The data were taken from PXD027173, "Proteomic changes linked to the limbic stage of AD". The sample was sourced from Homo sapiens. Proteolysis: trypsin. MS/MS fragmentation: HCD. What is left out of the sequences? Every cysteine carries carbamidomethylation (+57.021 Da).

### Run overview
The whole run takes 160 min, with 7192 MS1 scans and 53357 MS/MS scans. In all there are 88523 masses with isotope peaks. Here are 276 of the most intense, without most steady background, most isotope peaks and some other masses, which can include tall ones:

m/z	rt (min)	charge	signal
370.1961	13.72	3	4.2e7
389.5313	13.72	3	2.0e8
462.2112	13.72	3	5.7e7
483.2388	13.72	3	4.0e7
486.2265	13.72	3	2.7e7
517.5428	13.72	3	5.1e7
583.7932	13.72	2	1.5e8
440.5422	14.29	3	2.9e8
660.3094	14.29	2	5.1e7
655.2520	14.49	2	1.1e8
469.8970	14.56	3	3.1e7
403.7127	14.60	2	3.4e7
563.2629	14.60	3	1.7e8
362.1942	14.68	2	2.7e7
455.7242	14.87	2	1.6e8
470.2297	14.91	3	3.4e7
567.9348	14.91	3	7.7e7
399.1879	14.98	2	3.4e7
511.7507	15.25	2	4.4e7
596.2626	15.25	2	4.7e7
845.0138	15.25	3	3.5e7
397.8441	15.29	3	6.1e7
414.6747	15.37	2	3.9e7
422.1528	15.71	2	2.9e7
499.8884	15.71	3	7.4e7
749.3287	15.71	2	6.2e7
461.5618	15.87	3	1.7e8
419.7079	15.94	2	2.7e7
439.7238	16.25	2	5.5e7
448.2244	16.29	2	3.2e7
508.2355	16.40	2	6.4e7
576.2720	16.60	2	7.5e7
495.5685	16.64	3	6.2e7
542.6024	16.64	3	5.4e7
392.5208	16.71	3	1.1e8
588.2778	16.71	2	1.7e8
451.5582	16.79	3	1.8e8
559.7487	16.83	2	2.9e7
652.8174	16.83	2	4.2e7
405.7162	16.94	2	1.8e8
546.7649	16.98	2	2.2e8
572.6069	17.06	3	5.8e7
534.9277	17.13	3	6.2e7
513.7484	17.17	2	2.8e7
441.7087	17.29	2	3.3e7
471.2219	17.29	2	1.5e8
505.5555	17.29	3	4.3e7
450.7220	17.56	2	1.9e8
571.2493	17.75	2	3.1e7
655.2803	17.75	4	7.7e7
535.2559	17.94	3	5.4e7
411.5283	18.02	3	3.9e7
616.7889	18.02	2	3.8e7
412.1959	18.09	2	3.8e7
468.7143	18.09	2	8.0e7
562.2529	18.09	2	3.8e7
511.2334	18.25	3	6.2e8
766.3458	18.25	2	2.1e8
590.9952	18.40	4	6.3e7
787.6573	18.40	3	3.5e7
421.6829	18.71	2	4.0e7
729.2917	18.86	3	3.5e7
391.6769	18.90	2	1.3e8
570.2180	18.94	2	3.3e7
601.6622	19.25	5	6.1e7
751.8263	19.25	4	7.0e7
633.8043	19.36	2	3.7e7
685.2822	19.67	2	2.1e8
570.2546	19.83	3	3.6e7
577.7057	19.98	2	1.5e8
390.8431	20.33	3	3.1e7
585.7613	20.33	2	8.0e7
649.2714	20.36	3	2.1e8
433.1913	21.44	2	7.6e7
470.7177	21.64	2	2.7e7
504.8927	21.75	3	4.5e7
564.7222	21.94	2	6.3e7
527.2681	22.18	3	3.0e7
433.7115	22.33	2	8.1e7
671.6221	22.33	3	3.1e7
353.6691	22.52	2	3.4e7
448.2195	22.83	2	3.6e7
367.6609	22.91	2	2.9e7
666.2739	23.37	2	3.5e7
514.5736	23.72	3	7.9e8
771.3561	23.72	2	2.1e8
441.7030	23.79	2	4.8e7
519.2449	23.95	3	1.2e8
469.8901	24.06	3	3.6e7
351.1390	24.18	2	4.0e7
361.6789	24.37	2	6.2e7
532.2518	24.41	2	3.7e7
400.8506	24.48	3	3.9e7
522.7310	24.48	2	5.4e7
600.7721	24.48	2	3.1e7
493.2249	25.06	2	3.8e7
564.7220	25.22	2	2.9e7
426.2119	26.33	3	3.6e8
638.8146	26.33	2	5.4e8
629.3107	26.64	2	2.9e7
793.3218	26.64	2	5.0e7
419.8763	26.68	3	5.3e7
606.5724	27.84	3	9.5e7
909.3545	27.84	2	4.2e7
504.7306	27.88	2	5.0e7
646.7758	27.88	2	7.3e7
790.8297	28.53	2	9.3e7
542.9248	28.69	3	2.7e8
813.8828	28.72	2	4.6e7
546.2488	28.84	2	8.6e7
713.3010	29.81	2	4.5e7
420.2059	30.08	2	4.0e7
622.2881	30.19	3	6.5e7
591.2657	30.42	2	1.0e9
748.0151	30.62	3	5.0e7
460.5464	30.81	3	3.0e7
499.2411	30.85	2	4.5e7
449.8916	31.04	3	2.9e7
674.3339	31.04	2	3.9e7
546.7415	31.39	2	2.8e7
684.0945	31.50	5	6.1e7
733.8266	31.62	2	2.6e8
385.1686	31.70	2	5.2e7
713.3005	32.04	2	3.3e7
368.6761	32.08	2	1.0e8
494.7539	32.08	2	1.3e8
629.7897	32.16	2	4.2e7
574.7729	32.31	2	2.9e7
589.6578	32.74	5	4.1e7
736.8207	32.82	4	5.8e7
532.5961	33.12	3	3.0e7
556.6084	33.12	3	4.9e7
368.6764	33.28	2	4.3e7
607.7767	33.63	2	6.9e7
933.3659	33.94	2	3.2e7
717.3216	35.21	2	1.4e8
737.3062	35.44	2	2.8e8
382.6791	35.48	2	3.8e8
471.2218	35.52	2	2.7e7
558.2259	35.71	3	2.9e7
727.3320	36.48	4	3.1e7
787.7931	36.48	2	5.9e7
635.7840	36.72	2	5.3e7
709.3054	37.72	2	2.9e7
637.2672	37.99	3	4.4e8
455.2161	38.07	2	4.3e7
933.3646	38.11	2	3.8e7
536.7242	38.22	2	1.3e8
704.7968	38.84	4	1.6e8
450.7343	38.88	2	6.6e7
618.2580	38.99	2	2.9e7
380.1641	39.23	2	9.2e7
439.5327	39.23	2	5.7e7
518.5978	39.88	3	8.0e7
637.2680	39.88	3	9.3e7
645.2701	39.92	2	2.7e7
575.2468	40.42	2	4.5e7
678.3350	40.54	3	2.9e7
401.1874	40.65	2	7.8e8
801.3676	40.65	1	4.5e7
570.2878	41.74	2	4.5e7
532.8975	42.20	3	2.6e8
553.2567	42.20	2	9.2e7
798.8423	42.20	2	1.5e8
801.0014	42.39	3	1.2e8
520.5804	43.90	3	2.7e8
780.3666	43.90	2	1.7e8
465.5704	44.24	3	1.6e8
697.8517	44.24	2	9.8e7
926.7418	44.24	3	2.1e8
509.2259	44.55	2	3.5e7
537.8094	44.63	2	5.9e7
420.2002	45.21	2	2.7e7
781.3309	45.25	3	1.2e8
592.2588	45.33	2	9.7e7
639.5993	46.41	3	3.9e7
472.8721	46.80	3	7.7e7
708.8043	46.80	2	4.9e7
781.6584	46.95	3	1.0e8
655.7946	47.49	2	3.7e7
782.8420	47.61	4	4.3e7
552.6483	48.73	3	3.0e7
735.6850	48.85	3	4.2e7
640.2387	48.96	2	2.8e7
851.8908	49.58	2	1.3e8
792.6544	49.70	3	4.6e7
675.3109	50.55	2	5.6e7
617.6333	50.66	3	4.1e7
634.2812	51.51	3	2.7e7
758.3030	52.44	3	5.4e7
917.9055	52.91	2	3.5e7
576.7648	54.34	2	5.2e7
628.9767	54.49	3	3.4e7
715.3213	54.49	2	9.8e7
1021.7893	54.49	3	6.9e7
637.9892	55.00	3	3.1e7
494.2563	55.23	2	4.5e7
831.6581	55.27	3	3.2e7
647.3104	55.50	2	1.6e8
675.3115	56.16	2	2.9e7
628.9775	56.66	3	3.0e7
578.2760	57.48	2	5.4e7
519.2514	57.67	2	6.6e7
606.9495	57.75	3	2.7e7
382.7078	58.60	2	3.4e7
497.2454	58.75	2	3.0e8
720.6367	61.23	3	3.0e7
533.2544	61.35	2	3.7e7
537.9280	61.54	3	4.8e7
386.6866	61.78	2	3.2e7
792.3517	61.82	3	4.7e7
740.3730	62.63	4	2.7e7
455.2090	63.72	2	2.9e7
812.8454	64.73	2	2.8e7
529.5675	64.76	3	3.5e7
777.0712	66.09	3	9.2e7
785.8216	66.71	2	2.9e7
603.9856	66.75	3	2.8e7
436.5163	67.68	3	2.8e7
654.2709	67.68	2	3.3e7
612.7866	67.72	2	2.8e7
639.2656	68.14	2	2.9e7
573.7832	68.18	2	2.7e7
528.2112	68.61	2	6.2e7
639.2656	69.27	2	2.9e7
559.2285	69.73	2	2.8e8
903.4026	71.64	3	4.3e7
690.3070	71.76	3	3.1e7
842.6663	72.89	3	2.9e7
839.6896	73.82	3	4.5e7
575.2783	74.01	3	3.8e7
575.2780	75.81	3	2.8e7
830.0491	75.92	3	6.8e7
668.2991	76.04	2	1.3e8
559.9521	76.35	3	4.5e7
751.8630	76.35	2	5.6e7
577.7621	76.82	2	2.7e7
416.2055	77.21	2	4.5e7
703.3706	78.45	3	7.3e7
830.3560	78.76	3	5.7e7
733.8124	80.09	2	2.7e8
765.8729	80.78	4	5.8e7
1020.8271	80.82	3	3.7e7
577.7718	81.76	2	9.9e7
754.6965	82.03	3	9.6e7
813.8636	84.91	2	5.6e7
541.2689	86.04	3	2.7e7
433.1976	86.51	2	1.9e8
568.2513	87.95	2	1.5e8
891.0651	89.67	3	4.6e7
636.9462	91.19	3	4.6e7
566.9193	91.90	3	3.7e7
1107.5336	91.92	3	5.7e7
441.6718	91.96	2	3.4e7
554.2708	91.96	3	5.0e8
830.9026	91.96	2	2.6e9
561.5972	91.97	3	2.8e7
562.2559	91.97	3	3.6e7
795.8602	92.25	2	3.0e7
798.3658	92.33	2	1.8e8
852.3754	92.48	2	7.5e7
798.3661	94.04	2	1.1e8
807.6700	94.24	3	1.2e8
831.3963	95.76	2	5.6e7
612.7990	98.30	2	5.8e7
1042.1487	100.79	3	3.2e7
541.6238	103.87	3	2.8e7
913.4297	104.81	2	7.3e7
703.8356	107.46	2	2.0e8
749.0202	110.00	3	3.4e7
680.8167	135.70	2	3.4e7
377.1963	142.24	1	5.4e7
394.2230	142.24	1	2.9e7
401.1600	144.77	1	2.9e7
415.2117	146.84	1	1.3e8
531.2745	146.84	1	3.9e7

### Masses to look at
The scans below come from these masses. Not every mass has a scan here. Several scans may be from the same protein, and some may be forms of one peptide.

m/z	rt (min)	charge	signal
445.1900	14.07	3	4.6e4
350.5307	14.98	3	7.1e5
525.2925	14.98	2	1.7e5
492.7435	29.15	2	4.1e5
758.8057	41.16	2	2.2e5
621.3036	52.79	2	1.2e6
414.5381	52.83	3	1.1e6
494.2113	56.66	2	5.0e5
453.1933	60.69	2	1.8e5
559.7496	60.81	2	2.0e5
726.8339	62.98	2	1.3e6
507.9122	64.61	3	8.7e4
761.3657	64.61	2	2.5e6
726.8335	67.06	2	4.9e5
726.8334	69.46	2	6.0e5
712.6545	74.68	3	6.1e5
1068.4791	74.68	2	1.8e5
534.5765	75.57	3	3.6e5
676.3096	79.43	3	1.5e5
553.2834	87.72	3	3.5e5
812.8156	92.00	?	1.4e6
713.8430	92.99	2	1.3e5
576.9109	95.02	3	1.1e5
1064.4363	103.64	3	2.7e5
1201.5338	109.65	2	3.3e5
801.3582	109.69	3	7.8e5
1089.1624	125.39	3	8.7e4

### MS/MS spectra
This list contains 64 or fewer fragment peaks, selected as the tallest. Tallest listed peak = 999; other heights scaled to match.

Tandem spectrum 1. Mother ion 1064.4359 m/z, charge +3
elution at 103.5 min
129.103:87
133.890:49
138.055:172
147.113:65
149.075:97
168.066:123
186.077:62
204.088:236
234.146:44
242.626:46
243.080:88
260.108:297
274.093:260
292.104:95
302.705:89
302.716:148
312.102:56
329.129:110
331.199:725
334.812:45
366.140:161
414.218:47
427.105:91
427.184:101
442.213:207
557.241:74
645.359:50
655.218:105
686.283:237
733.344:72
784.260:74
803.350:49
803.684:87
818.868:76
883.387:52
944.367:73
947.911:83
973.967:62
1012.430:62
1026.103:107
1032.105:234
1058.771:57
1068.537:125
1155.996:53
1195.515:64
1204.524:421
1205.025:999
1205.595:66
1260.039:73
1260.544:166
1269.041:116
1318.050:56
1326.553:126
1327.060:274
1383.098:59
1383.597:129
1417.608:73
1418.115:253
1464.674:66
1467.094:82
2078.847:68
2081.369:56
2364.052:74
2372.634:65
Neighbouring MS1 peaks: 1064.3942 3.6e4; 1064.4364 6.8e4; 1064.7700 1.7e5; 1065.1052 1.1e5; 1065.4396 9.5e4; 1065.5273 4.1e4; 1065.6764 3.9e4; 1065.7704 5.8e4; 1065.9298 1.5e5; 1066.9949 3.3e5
Peptide call: MQS[+79.9663]LDEPWTEEEGDGSDHPYYNSIPSK
Estimated confidence: 99%
Protein: SHC-transforming protein 3 (SHC3, Q92529)
Matched peaks:
- 147.113: y(1)
- 234.146: y(2)
- 331.199: y(3)
- 645.359: y(6)
- 1068.537: y(9)
- 1205.595: y(10)
- 1464.674: y(13)
- 818.868: y(15)^2
- 883.387: y(16)^2
- 947.911: y(17)^2
- 1012.430: y(18)^2
- 1155.996: y(20)^2
- 1204.524: y(21)^2
- 1269.041: y(22)^2
- 1326.553: y(23)^2
- 1383.098: y(24)^2
- 260.108: b(2)
- 427.105: b(3)
- 655.218: b(5)
- 784.260: b(6)
- 129.103: y(1)-H2O
- 1195.515: y(21)-H2O^2
- 1260.039: y(22)-H2O^2
- 1318.050: y(23)-NH3^2
- 1417.608: y(25)-H3PO4^2
- 243.080: b(2)-NH3
- 329.129: b(3)-H3PO4
- 442.213: b(4)-H3PO4
- 557.241: b(5)-H3PO4
- 686.283: b(6)-H3PO4
- 1205.025: y(21)^2+i
- 1260.544: y(22)-H2O^2+i
- 1327.060: y(23)^2+i
- 1383.597: y(24)^2+i

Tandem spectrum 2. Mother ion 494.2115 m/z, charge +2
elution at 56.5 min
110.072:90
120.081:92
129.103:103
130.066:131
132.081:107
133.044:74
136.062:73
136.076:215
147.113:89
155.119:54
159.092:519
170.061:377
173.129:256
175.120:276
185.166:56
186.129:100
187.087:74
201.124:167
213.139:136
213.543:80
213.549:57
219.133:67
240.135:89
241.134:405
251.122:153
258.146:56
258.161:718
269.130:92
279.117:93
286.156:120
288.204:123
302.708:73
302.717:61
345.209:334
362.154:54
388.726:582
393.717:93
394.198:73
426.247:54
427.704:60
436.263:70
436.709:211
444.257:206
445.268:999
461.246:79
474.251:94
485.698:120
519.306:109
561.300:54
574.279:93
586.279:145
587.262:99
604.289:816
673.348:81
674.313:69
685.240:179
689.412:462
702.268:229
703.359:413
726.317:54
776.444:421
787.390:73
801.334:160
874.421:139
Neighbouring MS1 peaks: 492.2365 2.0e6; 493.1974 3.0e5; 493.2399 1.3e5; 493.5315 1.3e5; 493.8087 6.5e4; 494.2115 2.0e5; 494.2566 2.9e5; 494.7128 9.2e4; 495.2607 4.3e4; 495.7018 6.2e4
Peptide call: WVCSS[+79.9663]LR
Estimated confidence: 55%
Next best: WVCS[+79.9663]SLR (prob. 45%)
Protein: Fatty acid synthase (FASN, P49327)
Matched peaks for the first candidate:
- 175.120: y(1)
- 288.204: y(2)
- 702.268: y(5)
- 801.334: y(6)
- 286.156: b(2)
- 444.257: y(4)-H3PO4
- 604.289: y(5)-H3PO4
- 685.240: y(5)-NH3
- 703.359: y(6)-H3PO4
- 258.161: a(2)
- 485.698: prec-NH3^2
- 133.044: imm(C(cam))
- 159.092: imm(W)

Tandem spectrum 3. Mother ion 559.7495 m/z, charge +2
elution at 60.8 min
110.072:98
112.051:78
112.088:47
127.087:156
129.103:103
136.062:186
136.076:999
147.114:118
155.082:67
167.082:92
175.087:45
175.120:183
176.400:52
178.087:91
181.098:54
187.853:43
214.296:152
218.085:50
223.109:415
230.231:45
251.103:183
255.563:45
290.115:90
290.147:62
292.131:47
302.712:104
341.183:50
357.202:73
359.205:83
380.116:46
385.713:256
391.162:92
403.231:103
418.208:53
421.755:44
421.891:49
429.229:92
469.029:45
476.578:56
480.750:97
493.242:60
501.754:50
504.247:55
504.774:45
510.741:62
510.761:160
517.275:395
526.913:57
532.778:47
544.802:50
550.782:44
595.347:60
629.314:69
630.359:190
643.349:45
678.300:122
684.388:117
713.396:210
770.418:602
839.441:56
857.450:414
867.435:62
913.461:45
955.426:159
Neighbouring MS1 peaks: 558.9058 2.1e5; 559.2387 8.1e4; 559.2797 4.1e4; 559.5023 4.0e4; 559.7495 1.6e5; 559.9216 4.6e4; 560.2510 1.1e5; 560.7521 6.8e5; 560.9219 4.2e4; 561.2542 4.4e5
Peptide call: YSGT[+79.9663]LNLDR
Estimated confidence: 99%
Protein: Fatty acid synthase (FASN, P49327)
Matched peaks:
- 175.120: y(1)
- 290.147: y(2)
- 403.231: y(3)
- 517.275: y(4)
- 630.359: y(5)
- 955.426: y(8)
- 251.103: b(2)
- 713.396: y(6)-H3PO4
- 357.202: y(6)-H3PO4^2
- 770.418: y(7)-H3PO4
- 385.713: y(7)-H3PO4^2
- 857.450: y(8)-H3PO4
- 429.229: y(8)-H3PO4^2
- 290.115: b(3)-H2O
- 391.162: b(4)-H3PO4
- 504.247: b(5)-H3PO4
- 223.109: a(2)
- 510.761: prec-H3PO4^2
- 112.088: imm(R-NH3)
- 136.076: imm(Y)

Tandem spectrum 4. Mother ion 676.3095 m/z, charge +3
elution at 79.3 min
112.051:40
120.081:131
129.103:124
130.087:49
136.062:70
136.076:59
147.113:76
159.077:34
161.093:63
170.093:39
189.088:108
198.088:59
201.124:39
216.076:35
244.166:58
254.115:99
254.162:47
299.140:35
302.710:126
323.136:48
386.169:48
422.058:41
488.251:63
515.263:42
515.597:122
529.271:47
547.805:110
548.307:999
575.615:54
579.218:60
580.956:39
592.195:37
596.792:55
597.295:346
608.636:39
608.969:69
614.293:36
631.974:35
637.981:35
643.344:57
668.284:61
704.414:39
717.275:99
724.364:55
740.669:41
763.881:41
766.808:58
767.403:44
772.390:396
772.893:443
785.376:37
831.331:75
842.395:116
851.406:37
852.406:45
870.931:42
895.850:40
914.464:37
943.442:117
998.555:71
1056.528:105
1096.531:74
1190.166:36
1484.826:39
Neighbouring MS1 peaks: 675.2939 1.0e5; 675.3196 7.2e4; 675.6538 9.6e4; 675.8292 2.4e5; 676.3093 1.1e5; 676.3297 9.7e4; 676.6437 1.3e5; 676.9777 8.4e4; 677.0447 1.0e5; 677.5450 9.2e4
Peptide call: STT[+79.9663]NPGSFVLTGMHNGQAK
Estimated confidence: 85%
Protein: SHC-transforming protein 3 (SHC3, Q92529)
Matched peaks:
- 147.113: y(1)
- 785.376: y(7)
- 842.395: y(8)
- 943.442: y(9)
- 1056.528: y(10)
- 772.390: y(15)^2
- 189.088: b(2)
- 129.103: y(1)-H2O
- 130.087: y(1)-NH3
- 201.124: y(2)-NH3
- 763.881: y(15)-NH3^2
- 870.931: y(17)-H3PO4^2
- 386.169: b(4)-H3PO4
- 161.093: a(2)
- 488.251: internal-PGSFV
- 120.081: imm(F)
- 772.893: y(15)^2+i

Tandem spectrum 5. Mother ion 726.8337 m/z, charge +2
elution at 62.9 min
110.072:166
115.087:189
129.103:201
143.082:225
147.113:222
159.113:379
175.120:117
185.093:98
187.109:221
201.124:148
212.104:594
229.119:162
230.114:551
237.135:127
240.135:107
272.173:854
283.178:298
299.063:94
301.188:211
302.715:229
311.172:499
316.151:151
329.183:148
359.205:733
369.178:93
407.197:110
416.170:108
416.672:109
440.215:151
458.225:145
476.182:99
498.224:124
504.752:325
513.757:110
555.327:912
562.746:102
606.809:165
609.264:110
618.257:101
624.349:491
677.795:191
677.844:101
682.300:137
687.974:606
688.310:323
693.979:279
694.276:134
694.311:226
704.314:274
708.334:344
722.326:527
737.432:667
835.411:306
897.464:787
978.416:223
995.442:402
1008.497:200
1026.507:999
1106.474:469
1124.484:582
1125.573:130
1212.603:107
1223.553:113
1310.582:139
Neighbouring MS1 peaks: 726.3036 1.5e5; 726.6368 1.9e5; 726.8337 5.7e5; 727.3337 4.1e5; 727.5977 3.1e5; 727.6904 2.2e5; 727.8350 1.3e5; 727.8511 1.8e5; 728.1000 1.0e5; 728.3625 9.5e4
Peptide call: AASVECIS[+79.9663]PVSPR
Estimated confidence: 99%
Protein: SHC-transforming protein 3 (SHC3, Q92529)
Matched peaks:
- 175.120: y(1)
- 272.173: y(2)
- 359.205: y(3)
- 555.327: y(5)
- 722.326: y(6)
- 835.411: y(7)
- 995.442: y(8)
- 498.224: y(8)^2
- 1124.484: y(9)
- 562.746: y(9)^2
- 1223.553: y(10)
- 1310.582: y(11)
- 143.082: b(2)
- 230.114: b(3)
- 329.183: b(4)
- 458.225: b(5)
- 618.257: b(6)
- 624.349: y(6)-H3PO4
- 704.314: y(6)-H2O
- 737.432: y(7)-H3PO4
- 897.464: y(8)-H3PO4
- 978.416: y(8)-NH3
- 1026.507: y(9)-H3PO4
- 1106.474: y(9)-H2O
- 513.757: y(9)-H3PO4^2
- 1125.573: y(10)-H3PO4
- 1212.603: y(11)-H3PO4
- 606.809: y(11)-H3PO4^2
- 212.104: b(3)-H2O
- 311.172: b(4)-H2O
- 440.215: b(5)-H2O
- 115.087: a(2)
- 301.188: a(4)
- 677.844: prec-H3PO4^2
- 159.113: internal-SV-CO
- 185.093: internal-SP
- 187.109: internal-SV
- 201.124: internal-VE-CO
- 229.119: internal-VE
- 316.151: internal-SVE
- 476.182: internal-SVEC

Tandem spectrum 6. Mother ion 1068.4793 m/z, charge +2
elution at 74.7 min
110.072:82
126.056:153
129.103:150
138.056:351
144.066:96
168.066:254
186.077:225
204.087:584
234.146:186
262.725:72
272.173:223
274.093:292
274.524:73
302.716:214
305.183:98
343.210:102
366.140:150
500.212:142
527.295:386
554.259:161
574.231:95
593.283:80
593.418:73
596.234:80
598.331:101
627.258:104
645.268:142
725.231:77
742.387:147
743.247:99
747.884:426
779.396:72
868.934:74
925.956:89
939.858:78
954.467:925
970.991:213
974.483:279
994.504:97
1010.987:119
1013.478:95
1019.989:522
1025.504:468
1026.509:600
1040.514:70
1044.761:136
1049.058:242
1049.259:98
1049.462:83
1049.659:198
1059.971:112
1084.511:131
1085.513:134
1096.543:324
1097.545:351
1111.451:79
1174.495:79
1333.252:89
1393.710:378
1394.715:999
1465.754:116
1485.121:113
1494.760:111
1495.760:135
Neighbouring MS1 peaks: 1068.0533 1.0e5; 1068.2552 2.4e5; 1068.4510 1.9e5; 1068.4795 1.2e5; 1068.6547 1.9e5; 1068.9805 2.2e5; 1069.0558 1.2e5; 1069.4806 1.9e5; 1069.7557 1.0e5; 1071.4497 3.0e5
Peptide call: LSGS[+79.9663]CSAPSLAAPDGSAPSAPR
Estimated confidence: 40%
Next best: LSGSCS[+79.9663]APSLAAPDGSAPSAPR (prob. 35%); LS[+79.9663]GSCSAPSLAAPDGSAPSAPR (prob. 15%)
Protein: SHC-transforming protein 3 (SHC3, Q92529)
Matched peaks for the first candidate:
- 272.173: y(2)
- 343.210: y(3)
- 527.295: y(5)
- 598.331: y(6)
- 742.387: y(8)
- 954.467: y(10)
- 1025.504: y(11)
- 1096.543: y(12)
- 1393.710: y(15)
- 743.247: b(7)
- 1111.451: b(11)
- 574.231: b(6)-H3PO4
- 645.268: b(7)-H3PO4
- 725.231: b(7)-H2O
- 1013.478: b(11)-H3PO4
- 1084.511: b(12)-H3PO4
- 1059.971: prec-NH3^2
- 1026.509: y(11)+i
- 1085.513: b(12)-H3PO4+i
- 1097.545: y(12)+i

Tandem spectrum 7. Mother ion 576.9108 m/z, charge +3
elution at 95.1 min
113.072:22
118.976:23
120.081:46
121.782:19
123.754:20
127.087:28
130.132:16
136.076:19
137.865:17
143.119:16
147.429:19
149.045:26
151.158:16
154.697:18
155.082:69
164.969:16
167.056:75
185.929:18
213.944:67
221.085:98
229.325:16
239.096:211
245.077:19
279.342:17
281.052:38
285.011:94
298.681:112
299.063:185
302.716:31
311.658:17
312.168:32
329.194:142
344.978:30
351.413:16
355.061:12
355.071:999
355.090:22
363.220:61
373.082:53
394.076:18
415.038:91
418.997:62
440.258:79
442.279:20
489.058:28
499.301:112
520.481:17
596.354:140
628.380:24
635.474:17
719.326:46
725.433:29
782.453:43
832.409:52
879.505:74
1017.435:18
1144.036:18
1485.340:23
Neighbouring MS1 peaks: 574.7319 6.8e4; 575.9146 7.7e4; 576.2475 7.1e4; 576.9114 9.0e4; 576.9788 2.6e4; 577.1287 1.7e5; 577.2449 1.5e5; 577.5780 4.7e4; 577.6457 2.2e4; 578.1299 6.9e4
Peptide call: FSIGSDEDDS[+79.9663]PGLPGR
Estimated confidence: 60%
Next best: FS[+79.9663]IGSDEDDSPGLPGR (prob. 15%); FSIGS[+79.9663]DEDDSPGLPGR (prob. 15%)
Protein: Anion exchange protein 3 (SLC4A3, P48751)
Matched peaks for the first candidate:
- 329.194: y(3)
- 442.279: y(4)
- 499.301: y(5)
- 596.354: y(6)
- 298.681: y(6)^2
- 312.168: y(3)-NH3
- 120.081: imm(F)

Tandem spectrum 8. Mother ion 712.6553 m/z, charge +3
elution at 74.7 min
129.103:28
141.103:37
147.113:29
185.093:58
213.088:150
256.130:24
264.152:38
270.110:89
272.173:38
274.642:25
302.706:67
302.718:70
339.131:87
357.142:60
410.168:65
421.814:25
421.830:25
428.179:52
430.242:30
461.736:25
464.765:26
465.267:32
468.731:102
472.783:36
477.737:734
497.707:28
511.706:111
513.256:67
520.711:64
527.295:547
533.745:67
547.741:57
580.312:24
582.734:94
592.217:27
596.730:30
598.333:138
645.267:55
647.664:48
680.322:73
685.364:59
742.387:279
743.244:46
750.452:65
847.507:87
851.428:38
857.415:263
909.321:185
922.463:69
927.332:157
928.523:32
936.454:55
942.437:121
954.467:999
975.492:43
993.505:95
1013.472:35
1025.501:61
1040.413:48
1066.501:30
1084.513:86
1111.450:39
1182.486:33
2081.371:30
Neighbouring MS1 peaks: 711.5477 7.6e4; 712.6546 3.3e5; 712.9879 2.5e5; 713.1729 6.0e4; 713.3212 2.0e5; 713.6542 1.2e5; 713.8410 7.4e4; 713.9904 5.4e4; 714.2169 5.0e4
Peptide call: LSGSCS[+79.9663]APSLAAPDGSAPSAPR
Estimated confidence: 45%
Next best: LSGS[+79.9663]CSAPSLAAPDGSAPSAPR (prob. 30%); LS[+79.9663]GSCSAPSLAAPDGSAPSAPR (prob. 25%)
Protein: SHC-transforming protein 3 (SHC3, Q92529)
Matched peaks for the first candidate:
- 272.173: y(2)
- 430.242: y(4)
- 527.295: y(5)
- 264.152: y(5)^2
- 598.333: y(6)
- 685.364: y(7)
- 742.387: y(8)
- 857.415: y(9)
- 954.467: y(10)
- 477.737: y(10)^2
- 1025.501: y(11)
- 513.256: y(11)^2
- 743.244: b(7)
- 927.332: b(9)
- 1040.413: b(10)
- 1111.450: b(11)
- 1182.486: b(12)
- 936.454: y(10)-H2O
- 468.731: y(10)-H2O^2
- 645.267: b(7)-H3PO4
- 909.321: b(9)-H2O
- 942.437: b(10)-H3PO4
- 1013.472: b(11)-H3PO4
- 1084.513: b(12)-H3PO4
- 185.093: internal-PS
- 213.088: internal-PD
- 256.130: internal-APS
- 270.110: internal-PDG
- 357.142: internal-PDGS
- 428.179: internal-PDGSA

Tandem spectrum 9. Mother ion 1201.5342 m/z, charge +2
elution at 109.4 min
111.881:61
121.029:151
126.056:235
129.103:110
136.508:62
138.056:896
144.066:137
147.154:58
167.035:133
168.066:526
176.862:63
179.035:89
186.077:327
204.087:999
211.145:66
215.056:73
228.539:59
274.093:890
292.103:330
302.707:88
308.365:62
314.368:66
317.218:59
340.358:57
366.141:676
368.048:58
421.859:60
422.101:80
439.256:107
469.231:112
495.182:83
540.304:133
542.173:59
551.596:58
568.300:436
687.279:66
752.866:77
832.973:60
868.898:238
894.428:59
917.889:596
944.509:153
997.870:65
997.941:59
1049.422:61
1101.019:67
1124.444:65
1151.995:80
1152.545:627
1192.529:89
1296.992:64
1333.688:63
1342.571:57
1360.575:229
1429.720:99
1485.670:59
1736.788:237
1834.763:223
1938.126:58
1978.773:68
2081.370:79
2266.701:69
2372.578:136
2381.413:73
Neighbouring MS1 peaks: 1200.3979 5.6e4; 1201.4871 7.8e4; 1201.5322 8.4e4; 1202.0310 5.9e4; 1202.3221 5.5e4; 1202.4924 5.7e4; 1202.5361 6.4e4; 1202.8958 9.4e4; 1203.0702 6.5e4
Peptide call: VPLEEPPLS[+79.9663]PDVEEEDDDLGK
Estimated confidence: 90%
Protein: Anion exchange protein 3 (SLC4A3, P48751)
Matched peaks:
- 317.218: y(3)
- 1049.422: y(9)
- 1360.575: y(12)
- 1834.763: y(16)
- 917.889: y(16)^2
- 1151.995: y(20)^2
- 439.256: b(4)
- 568.300: b(5)
- 129.103: y(1)-H2O
- 1342.571: y(12)-H2O
- 1736.788: y(16)-H3PO4
- 868.898: y(16)-H3PO4^2
- 997.941: y(18)-H3PO4^2
- 944.509: b(9)-H3PO4
- 540.304: a(5)
- 1152.545: prec-H3PO4^2
- 1192.529: prec-H2O^2
- 469.231: internal-PLEE
- 687.279: internal-PPLS[+79.9663]PD

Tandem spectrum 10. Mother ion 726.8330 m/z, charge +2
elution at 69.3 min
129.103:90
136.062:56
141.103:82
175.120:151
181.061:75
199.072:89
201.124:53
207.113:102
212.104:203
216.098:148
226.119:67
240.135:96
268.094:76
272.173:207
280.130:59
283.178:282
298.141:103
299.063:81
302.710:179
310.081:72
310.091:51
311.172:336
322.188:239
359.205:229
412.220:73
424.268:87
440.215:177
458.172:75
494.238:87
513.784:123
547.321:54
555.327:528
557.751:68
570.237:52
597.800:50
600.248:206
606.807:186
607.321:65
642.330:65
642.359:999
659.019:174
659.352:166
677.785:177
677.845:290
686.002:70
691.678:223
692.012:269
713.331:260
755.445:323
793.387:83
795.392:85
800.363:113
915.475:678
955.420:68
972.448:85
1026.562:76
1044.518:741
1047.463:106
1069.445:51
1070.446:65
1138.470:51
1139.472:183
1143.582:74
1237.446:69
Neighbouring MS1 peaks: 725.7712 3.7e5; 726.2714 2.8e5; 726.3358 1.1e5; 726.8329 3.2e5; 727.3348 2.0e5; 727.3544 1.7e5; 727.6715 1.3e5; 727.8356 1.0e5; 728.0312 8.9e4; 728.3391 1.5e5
The same precursor as scan 5, but 6 min later. A modification may sit on another residue here, which would move the fragments between the two sites. Recurring here: scan 5's y(1), y(2), y(3) and y(5).
Peptide call: AAS[+79.9663]VECISPVSPR
Estimated confidence: 99%
Protein: SHC-transforming protein 3 (SHC3, Q92529)
Matched peaks:
- 175.120: y(1)
- 272.173: y(2)
- 359.205: y(3)
- 555.327: y(5)
- 642.359: y(6)
- 755.445: y(7)
- 915.475: y(8)
- 1044.518: y(9)
- 1143.582: y(10)
- 310.081: b(3)
- 606.807: y(11)-H3PO4^2
- 642.330: y(12)-H3PO4^2
- 212.104: b(3)-H3PO4
- 311.172: b(4)-H3PO4
- 440.215: b(5)-H3PO4
- 600.248: b(6)-H3PO4
- 713.331: b(7)-H3PO4
- 800.363: b(8)-H3PO4
- 677.845: prec-H3PO4^2
- 201.124: internal-IS

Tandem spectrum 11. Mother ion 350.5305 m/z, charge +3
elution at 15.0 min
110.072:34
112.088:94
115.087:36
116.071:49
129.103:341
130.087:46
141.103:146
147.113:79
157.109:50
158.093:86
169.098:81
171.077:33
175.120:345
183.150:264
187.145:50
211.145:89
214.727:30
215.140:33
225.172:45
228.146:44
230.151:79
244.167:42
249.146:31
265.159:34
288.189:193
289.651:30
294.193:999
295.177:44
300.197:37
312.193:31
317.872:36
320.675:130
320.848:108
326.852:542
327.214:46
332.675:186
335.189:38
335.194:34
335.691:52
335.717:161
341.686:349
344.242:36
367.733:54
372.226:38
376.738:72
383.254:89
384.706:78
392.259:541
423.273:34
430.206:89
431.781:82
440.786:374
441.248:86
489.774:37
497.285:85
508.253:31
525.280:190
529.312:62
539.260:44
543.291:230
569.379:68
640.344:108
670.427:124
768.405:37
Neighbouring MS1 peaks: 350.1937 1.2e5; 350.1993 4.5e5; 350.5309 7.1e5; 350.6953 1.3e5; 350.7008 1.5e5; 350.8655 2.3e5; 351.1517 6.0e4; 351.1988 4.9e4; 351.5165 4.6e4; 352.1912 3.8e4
Peptide call: APLTKPS[+79.9663]KK
Estimated confidence: 85%
Next best: APLT[+79.9663]KPSKK (prob. 15%)
Protein: Cell cycle exit and neuronal differentiation protein 1 (CEND1, Q8N111)
Matched peaks for the first candidate:
- 147.113: y(1)
- 539.260: y(4)
- 768.405: y(6)
- 384.706: y(6)^2
- 441.248: y(7)^2
- 489.774: y(8)^2
- 326.852: y(8)^3
- 169.098: b(2)
- 129.103: y(1)-H2O
- 130.087: y(1)-NH3
- 569.379: y(5)-H3PO4
- 670.427: y(6)-H3PO4
- 335.717: y(6)-H3PO4^2
- 392.259: y(7)-H3PO4^2
- 440.786: y(8)-H3PO4^2
- 141.103: a(2)
- 317.872: prec-H3PO4^3
- 312.193: internal-PLT

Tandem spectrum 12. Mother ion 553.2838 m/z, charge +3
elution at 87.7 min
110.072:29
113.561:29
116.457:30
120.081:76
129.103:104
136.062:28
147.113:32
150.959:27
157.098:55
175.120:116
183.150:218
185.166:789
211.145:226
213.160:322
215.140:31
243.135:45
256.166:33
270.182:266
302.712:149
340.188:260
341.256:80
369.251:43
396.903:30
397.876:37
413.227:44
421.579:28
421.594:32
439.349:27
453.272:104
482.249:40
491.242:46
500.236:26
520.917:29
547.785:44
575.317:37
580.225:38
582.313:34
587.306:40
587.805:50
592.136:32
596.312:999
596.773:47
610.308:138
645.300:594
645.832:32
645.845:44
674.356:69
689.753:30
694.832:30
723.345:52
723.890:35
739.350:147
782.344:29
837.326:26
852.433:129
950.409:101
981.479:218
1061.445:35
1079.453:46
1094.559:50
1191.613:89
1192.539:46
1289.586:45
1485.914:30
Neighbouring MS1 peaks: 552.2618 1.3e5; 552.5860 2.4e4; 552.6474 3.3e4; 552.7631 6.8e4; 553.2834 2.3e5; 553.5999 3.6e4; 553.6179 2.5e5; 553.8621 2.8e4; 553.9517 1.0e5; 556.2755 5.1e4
Peptide call: IVGVPLELEQS[+79.9663]THR
Estimated confidence: 98%
Protein: Leucine-rich repeat-containing protein 7 (LRRC7, Q96NW7)
Matched peaks:
- 175.120: y(1)
- 413.227: y(3)
- 580.225: y(4)
- 837.326: y(6)
- 950.409: y(7)
- 1079.453: y(8)
- 1192.539: y(9)
- 596.773: y(9)^2
- 1289.586: y(10)
- 645.300: y(10)^2
- 694.832: y(11)^2
- 723.345: y(12)^2
- 213.160: b(2)
- 270.182: b(3)
- 369.251: b(4)
- 482.249: y(4)-H3PO4
- 610.308: y(5)-H3PO4
- 739.350: y(6)-H3PO4
- 852.433: y(7)-H3PO4
- 981.479: y(8)-H3PO4
- 1061.445: y(8)-H2O
- 491.242: y(8)-H3PO4^2
- 1094.559: y(9)-H3PO4
- 547.785: y(9)-H3PO4^2
- 1191.613: y(10)-H3PO4
- 596.312: y(10)-H3PO4^2
- 645.845: y(11)-H3PO4^2
- 674.356: y(12)-H3PO4^2
- 723.890: y(13)-H3PO4^2
- 185.166: a(2)
- 341.256: a(4)
- 129.103: internal-VG-CO
- 157.098: internal-VG
- 183.150: internal-PL-CO
- 211.145: internal-PL
- 215.140: internal-LE-CO
- 243.135: internal-LE
- 256.166: internal-VGV
- 340.188: internal-PLE
- 453.272: internal-PLEL
- 500.236: internal-ELEQ
- 582.313: internal-PLELE
- 110.072: imm(H)

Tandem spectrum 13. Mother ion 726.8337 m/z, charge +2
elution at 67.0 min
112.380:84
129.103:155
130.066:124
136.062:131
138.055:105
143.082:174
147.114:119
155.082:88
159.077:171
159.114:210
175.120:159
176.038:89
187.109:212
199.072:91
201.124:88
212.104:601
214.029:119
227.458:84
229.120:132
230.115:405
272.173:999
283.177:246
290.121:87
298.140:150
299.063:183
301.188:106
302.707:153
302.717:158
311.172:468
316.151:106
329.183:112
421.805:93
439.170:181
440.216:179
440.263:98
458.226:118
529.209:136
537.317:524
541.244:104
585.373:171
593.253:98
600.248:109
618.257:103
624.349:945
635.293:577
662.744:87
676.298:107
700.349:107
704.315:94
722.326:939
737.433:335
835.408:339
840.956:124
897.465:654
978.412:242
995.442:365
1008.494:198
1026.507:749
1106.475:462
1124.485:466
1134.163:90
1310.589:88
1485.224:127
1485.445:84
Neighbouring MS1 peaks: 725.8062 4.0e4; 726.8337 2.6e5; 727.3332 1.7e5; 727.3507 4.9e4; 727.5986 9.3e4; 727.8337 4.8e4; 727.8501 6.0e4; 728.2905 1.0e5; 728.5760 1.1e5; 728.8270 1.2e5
The same precursor as scan 5, but 4 min later. A modification may sit on another residue here, which would move the fragments between the two sites. Recurring here: scan 5's b(6), y(1), y(2), y(6), y(7), y(8), y(9) and y(11).
Peptide call: AASVECISPVS[+79.9663]PR
Estimated confidence: 99%
Protein: SHC-transforming protein 3 (SHC3, Q92529)
Matched peaks:
- 175.120: y(1)
- 272.173: y(2)
- 439.170: y(3)
- 635.293: y(5)
- 722.326: y(6)
- 835.408: y(7)
- 995.442: y(8)
- 1124.485: y(9)
- 1310.589: y(11)
- 143.082: b(2)
- 230.115: b(3)
- 329.183: b(4)
- 458.226: b(5)
- 618.257: b(6)
- 440.263: y(4)-H3PO4
- 537.317: y(5)-H3PO4
- 624.349: y(6)-H3PO4
- 704.315: y(6)-H2O
- 737.433: y(7)-H3PO4
- 897.465: y(8)-H3PO4
- 978.412: y(8)-NH3
- 1026.507: y(9)-H3PO4
- 1106.475: y(9)-H2O
- 212.104: b(3)-H2O
- 311.172: b(4)-H2O
- 440.216: b(5)-H2O
- 600.248: b(6)-H2O
- 301.188: a(4)
- 159.077: internal-AS
- 159.114: internal-SV-CO
- 187.109: internal-SV
- 201.124: internal-IS
- 229.120: internal-VE
- 298.140: internal-SVE-H2O
- 316.151: internal-SVE

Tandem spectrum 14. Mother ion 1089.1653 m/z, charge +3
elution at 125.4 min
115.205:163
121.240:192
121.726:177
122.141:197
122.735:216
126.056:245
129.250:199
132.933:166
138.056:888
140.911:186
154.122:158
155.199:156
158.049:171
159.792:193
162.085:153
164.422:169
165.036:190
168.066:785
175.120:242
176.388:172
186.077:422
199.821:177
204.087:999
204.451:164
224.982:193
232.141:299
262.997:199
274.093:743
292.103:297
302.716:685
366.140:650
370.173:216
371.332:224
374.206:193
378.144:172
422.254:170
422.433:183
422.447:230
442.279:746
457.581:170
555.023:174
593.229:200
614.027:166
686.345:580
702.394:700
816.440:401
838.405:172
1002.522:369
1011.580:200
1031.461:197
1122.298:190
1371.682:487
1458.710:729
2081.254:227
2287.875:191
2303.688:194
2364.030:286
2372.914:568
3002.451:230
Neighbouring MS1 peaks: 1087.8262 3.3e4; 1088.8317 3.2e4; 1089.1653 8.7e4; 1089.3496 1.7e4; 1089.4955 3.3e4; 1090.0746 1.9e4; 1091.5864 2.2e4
Peptide call: T[+79.9663]PSQQSNILDNGQEDVSPSGQWNPYPLGR via the M+1 peak
Estimated confidence: 35%
Next best: TPSQQS[+79.9663]NILDNGQEDVSPSGQWNPYPLGR via the M+1 peak (prob. 25%); TPS[+79.9663]QQSNILDNGQEDVSPSGQWNPYPLGR via the M+1 peak (prob. 25%)
Protein: Leucine-rich repeat-containing protein 7 (LRRC7, Q96NW7)
Matched peaks for the first candidate:
- 175.120: y(1)
- 232.141: y(2)
- 442.279: y(4)
- 702.394: y(6)
- 816.440: y(7)
- 1002.522: y(8)
- 1371.682: y(12)
- 686.345: y(12)^2
- 1458.710: y(13)
- 838.405: b(8)-H3PO4
- 1031.461: b(9)-H2O
- 370.173: internal-PSGQ
- 374.206: internal-YPL

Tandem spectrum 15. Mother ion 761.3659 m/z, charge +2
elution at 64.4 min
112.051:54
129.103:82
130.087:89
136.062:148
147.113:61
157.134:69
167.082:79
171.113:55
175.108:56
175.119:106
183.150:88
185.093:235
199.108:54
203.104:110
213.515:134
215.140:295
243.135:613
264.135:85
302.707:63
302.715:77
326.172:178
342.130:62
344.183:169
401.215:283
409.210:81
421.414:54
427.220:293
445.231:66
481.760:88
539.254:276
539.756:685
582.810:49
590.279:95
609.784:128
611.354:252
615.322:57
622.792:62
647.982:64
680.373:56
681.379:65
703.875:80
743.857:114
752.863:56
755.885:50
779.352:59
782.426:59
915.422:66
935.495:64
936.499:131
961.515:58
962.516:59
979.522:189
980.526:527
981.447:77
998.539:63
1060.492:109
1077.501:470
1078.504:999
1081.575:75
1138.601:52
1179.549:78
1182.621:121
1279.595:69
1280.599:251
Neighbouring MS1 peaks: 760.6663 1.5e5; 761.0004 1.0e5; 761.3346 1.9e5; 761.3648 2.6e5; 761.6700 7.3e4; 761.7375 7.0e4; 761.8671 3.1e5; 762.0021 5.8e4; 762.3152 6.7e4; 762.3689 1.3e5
Peptide call: LETTPTTS[+79.9663]PLPER
Estimated confidence: 95%
Protein: Leucine-rich repeat-containing protein 7 (LRRC7, Q96NW7)
Matched peaks:
- 175.119: y(1)
- 401.215: y(3)
- 611.354: y(5)
- 1077.501: y(9)
- 539.254: y(9)^2
- 1279.595: y(11)
- 243.135: b(2)
- 344.183: b(3)
- 445.231: b(4)
- 680.373: y(6)-H3PO4
- 979.522: y(9)-H3PO4
- 326.172: b(3)-H2O
- 427.220: b(4)-H2O
- 215.140: a(2)

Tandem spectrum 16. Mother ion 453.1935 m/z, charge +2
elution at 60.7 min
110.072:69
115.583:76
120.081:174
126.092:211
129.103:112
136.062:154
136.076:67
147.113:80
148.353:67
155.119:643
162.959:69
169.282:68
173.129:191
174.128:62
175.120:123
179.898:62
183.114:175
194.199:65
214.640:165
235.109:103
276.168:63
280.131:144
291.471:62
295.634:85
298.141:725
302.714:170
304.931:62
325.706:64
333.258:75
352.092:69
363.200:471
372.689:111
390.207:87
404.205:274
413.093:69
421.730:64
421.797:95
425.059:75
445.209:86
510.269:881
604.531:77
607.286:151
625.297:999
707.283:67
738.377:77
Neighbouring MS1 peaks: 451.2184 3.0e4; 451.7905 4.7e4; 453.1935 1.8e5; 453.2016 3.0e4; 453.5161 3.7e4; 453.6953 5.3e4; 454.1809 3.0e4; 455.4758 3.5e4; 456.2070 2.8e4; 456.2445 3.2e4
Peptide call: S[+79.9663]LDFSTR
Estimated confidence: 99%
Protein: SHC-transforming protein 3 (SHC3, Q92529)
Matched peaks:
- 175.120: y(1)
- 276.168: y(2)
- 363.200: y(3)
- 510.269: y(4)
- 625.297: y(5)
- 738.377: y(6)
- 607.286: y(5)-H2O
- 183.114: b(2)-H3PO4
- 298.141: b(3)-H3PO4
- 445.209: b(4)-H3PO4
- 404.205: prec-H3PO4^2
- 235.109: internal-FS
- 120.081: imm(F)

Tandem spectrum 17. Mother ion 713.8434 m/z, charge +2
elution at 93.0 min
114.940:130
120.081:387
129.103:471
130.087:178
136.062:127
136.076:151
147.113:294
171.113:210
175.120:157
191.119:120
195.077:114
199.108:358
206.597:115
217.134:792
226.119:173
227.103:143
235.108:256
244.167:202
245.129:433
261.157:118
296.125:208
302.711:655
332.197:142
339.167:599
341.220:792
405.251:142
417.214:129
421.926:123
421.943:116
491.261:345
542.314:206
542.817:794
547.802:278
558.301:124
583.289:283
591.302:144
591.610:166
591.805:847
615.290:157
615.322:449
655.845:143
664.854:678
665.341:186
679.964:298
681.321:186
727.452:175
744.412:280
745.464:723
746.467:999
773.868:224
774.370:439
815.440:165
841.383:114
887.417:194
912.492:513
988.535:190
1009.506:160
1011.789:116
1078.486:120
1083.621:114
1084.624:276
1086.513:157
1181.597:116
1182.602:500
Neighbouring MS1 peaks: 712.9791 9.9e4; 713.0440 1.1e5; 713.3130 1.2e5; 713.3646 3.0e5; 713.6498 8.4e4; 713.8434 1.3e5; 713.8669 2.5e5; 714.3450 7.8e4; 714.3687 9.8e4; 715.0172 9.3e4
Peptide call: FSLS[+79.9663]PSLGPQASR
Estimated confidence: 95%
Protein: Protein FAM53C (FAM53C, Q9NYF3)
Matched peaks:
- 175.120: y(1)
- 558.301: y(5)
- 615.322: y(6)
- 815.440: y(8)
- 912.492: y(9)
- 235.108: b(2)
- 491.261: y(10)-H3PO4^2
- 547.802: y(11)-H3PO4^2
- 417.214: b(4)-H3PO4
- 664.854: prec-H3PO4^2
- 120.081: imm(F)

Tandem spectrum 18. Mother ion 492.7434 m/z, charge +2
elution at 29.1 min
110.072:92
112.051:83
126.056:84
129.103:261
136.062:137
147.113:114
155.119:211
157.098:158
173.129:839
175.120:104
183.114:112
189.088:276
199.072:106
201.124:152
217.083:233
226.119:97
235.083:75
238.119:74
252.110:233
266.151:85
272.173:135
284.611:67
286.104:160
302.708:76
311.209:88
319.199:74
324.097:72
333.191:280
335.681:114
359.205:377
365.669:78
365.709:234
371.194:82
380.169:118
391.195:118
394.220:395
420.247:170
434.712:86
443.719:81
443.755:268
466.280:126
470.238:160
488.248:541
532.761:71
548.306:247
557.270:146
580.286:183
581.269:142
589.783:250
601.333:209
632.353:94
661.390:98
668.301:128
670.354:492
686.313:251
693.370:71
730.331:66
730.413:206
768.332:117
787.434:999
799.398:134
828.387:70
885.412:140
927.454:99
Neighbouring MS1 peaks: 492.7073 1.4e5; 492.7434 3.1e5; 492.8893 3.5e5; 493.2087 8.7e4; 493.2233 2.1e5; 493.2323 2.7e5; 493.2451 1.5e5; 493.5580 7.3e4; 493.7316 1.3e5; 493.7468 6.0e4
Peptide call: VGS[+79.9663]LQTTAK
Estimated confidence: 99%
Protein: Leucine-rich repeat-containing protein 7 (LRRC7, Q96NW7)
Matched peaks:
- 147.113: y(1)
- 319.199: y(3)
- 420.247: y(4)
- 548.306: y(5)
- 661.390: y(6)
- 828.387: y(7)
- 885.412: y(8)
- 157.098: b(2)
- 324.097: b(3)
- 201.124: y(2)-NH3
- 730.413: y(7)-H3PO4
- 365.709: y(7)-H3PO4^2
- 787.434: y(8)-H3PO4
- 394.220: y(8)-H3PO4^2
- 226.119: b(3)-H3PO4
- 129.103: a(2)
- 443.755: prec-H3PO4^2

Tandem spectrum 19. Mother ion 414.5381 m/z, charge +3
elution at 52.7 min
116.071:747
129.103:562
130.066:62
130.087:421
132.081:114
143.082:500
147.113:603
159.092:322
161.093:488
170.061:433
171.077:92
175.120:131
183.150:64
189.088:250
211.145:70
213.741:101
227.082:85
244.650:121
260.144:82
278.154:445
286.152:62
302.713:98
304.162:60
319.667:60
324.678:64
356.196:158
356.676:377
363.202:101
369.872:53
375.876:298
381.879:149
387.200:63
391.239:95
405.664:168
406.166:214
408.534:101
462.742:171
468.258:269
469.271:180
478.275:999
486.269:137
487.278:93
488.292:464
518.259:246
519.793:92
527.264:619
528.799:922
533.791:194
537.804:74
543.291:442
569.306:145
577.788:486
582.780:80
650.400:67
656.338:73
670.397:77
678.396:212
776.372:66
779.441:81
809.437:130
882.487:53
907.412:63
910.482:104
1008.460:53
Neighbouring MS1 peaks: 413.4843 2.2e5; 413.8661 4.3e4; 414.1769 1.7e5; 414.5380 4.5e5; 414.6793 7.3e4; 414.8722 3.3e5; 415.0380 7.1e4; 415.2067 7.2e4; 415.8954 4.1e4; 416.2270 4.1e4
Peptide call: STERLS[+79.9663]PLMK
Estimated confidence: 99%
Protein: Leucine-rich repeat-containing protein 7 (LRRC7, Q96NW7)
Matched peaks:
- 147.113: y(1)
- 278.154: y(2)
- 391.239: y(3)
- 488.292: y(4)
- 244.650: y(4)^2
- 462.742: y(7)^2
- 527.264: y(8)^2
- 577.788: y(9)^2
- 189.088: b(2)
- 129.103: y(1)-H2O
- 130.087: y(1)-NH3
- 260.144: y(2)-H2O
- 670.397: y(6)-H3PO4
- 478.275: y(8)-H3PO4^2
- 518.259: y(8)-H2O^2
- 528.799: y(9)-H3PO4^2
- 171.077: b(2)-H2O
- 569.306: b(5)-H2O
- 656.338: b(6)-H3PO4
- 161.093: a(2)
- 381.879: prec-H3PO4^3
- 408.534: prec-H2O^3
- 183.150: internal-PL-CO
- 211.145: internal-PL
- 286.152: internal-ER
- 387.200: internal-TER

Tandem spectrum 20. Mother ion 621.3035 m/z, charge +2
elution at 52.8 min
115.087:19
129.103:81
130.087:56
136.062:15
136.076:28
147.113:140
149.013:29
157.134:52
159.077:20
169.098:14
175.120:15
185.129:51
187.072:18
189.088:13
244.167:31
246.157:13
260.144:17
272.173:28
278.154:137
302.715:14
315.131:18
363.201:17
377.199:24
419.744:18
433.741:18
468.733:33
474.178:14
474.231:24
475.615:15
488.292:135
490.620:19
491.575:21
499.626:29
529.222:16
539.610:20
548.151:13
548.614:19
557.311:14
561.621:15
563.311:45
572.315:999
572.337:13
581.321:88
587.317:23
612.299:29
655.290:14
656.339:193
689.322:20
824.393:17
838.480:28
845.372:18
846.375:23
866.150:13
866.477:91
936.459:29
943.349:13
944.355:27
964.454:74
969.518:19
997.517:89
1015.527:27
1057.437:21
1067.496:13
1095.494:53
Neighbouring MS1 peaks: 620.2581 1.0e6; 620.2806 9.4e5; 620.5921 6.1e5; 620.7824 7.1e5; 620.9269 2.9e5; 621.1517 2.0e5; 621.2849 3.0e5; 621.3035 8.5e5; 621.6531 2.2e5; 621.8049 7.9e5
Same neutral mass as scan 19, in a different charge state and at about the same time. Shared peaks include that scan's b(2), y(1), y(2) and y(4).
Peptide call: STERLS[+79.9663]PLMK
Estimated confidence: 99%
Protein: Leucine-rich repeat-containing protein 7 (LRRC7, Q96NW7)
Matched peaks:
- 147.113: y(1)
- 278.154: y(2)
- 488.292: y(4)
- 655.290: y(5)
- 189.088: b(2)
- 474.231: b(4)
- 587.317: b(5)
- 964.454: b(8)
- 1095.494: b(9)
- 129.103: y(1)-H2O
- 130.087: y(1)-NH3
- 260.144: y(2)-H2O
- 557.311: y(5)-H3PO4
- 656.339: b(6)-H3PO4
- 377.199: b(7)-H3PO4^2
- 866.477: b(8)-H3PO4
- 433.741: b(8)-H3PO4^2
- 997.517: b(9)-H3PO4
- 936.459: a(8)
- 1067.496: a(9)
- 572.315: prec-H3PO4^2
- 612.299: prec-H2O^2

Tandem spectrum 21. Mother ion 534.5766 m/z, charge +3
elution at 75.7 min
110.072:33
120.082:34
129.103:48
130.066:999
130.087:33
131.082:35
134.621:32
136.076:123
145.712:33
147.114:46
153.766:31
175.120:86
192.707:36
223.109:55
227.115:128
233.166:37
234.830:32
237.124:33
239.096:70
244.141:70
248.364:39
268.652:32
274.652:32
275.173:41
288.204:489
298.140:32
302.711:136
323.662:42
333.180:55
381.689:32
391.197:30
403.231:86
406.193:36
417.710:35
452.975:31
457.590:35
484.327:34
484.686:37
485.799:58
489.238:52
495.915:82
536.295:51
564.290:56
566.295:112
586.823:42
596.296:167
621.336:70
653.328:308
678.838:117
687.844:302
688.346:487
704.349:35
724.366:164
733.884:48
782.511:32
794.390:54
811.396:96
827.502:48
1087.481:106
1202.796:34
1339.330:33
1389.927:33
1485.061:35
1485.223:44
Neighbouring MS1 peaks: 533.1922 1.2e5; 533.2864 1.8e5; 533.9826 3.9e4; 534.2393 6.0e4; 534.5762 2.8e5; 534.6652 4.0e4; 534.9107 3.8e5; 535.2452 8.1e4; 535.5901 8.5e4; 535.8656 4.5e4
Peptide call: SRPWS[+79.9663]PSASYDLR
Estimated confidence: 99%
Protein: Anion exchange protein 3 (SLC4A3, P48751)
Matched peaks:
- 175.120: y(1)
- 288.204: y(2)
- 403.231: y(3)
- 566.295: y(4)
- 653.328: y(5)
- 724.366: y(6)
- 811.396: y(7)
- 244.141: b(2)
- 489.238: y(9)-H3PO4^2
- 227.115: b(2)-NH3
- 596.296: b(5)-H3PO4
- 136.076: imm(Y)

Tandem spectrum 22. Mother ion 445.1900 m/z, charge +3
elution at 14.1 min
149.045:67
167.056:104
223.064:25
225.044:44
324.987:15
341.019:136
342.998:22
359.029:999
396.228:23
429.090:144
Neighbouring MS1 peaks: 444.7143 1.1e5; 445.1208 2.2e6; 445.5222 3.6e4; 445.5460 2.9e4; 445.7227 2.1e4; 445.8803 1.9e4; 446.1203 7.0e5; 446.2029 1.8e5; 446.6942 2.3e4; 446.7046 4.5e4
Peptide call: not identified

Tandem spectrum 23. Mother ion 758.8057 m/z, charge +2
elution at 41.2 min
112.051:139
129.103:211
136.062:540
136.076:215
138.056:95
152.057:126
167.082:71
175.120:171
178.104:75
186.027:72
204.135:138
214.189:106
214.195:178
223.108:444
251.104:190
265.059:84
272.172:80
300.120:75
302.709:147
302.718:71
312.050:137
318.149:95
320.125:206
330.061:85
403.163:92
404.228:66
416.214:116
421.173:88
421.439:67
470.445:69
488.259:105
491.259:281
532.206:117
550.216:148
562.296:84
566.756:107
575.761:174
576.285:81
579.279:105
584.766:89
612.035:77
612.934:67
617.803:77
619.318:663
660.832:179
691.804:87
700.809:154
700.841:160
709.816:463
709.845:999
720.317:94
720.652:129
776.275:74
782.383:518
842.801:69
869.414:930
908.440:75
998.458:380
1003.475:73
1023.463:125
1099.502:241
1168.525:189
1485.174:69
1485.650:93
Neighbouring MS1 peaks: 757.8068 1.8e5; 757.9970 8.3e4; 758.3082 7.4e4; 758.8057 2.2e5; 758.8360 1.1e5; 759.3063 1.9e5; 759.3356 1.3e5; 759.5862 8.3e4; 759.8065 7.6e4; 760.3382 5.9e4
Peptide call: SYS[+79.9663]TESYGASQTR
Estimated confidence: 98%
Protein: Leucine-rich repeat-containing protein 7 (LRRC7, Q96NW7)
Matched peaks:
- 175.120: y(1)
- 404.228: y(3)
- 491.259: y(4)
- 562.296: y(5)
- 619.318: y(6)
- 782.383: y(7)
- 869.414: y(8)
- 998.458: y(9)
- 1099.502: y(10)
- 251.104: b(2)
- 1168.525: y(11)-H3PO4
- 584.766: y(11)-H3PO4^2
- 320.125: b(3)-H3PO4
- 421.173: b(4)-H3PO4
- 550.216: b(5)-H3PO4
- 223.108: a(2)
- 709.816: prec-H3PO4^2
- 136.076: imm(Y)

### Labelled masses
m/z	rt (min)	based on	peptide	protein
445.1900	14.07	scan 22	unknown	-
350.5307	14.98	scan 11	APLTKPS[+79.9663]KK (site uncertain)	CEND1
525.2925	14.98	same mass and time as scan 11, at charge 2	APLTKPS[+79.9663]KK (site uncertain)	CEND1
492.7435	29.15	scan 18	VGS[+79.9663]LQTTAK	LRRC7
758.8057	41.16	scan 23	SYS[+79.9663]TESYGASQTR	LRRC7
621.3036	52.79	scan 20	STERLS[+79.9663]PLMK	LRRC7
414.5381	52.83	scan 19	STERLS[+79.9663]PLMK	LRRC7
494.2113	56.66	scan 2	WVCSS[+79.9663]LR (site uncertain)	FASN
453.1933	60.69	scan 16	S[+79.9663]LDFSTR	SHC3
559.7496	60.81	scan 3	YSGT[+79.9663]LNLDR	FASN
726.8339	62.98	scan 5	AASVECIS[+79.9663]PVSPR	SHC3
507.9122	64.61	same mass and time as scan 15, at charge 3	LETTPTTS[+79.9663]PLPER	LRRC7
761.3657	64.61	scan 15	LETTPTTS[+79.9663]PLPER	LRRC7
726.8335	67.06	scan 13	AASVECISPVS[+79.9663]PR	SHC3
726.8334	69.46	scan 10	AAS[+79.9663]VECISPVSPR	SHC3
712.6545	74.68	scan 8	LSGSCS[+79.9663]APSLAAPDGSAPSAPR (site uncertain)	SHC3
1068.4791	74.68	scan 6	LSGS[+79.9663]CSAPSLAAPDGSAPSAPR (site uncertain)	SHC3
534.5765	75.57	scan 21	SRPWS[+79.9663]PSASYDLR	SLC4A3
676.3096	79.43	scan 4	STT[+79.9663]NPGSFVLTGMHNGQAK	SHC3
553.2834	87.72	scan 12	IVGVPLELEQS[+79.9663]THR	LRRC7
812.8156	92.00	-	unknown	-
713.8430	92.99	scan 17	FSLS[+79.9663]PSLGPQASR	FAM53C
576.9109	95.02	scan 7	FSIGSDEDDS[+79.9663]PGLPGR (site uncertain)	SLC4A3
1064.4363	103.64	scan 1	MQS[+79.9663]LDEPWTEEEGDGSDHPYYNSIPSK	SHC3
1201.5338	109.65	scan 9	VPLEEPPLS[+79.9663]PDVEEEDDDLGK	SLC4A3
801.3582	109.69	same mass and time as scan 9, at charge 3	VPLEEPPLS[+79.9663]PDVEEEDDDLGK	SLC4A3
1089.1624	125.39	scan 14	T[+79.9663]PSQQSNILDNGQEDVSPSGQWNPYPLGR via the M+1 peak (site uncertain)	LRRC7

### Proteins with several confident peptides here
- Scans 1, 4, 5, 6, 8, 10, 13 and 16: 5 peptides of SHC-transforming protein 3 (SHC3, Q92529). These scans cover residues 96-117, 171-177, 322-348, 472-484 and 524-542 of its 594 residues.
- Scans 2 and 3: 2 peptides of Fatty acid synthase (FASN, P49327). These scans cover residues 1546-1552 and 1996-2004 of its 2511 residues.
- Scans 7, 9 and 21: 3 peptides of Anion exchange protein 3 (SLC4A3, P48751). These scans cover residues 20-40, 166-181 and 220-232 of its 1232 residues.
- Scans 12, 14, 15, 18, 19, 20 and 23: 6 peptides of Leucine-rich repeat-containing protein 7 (LRRC7, Q96NW7). These scans cover residues 706-714, 816-829, 862-874, 928-937, 1204-1216 and 1333-1361 of its 1537 residues.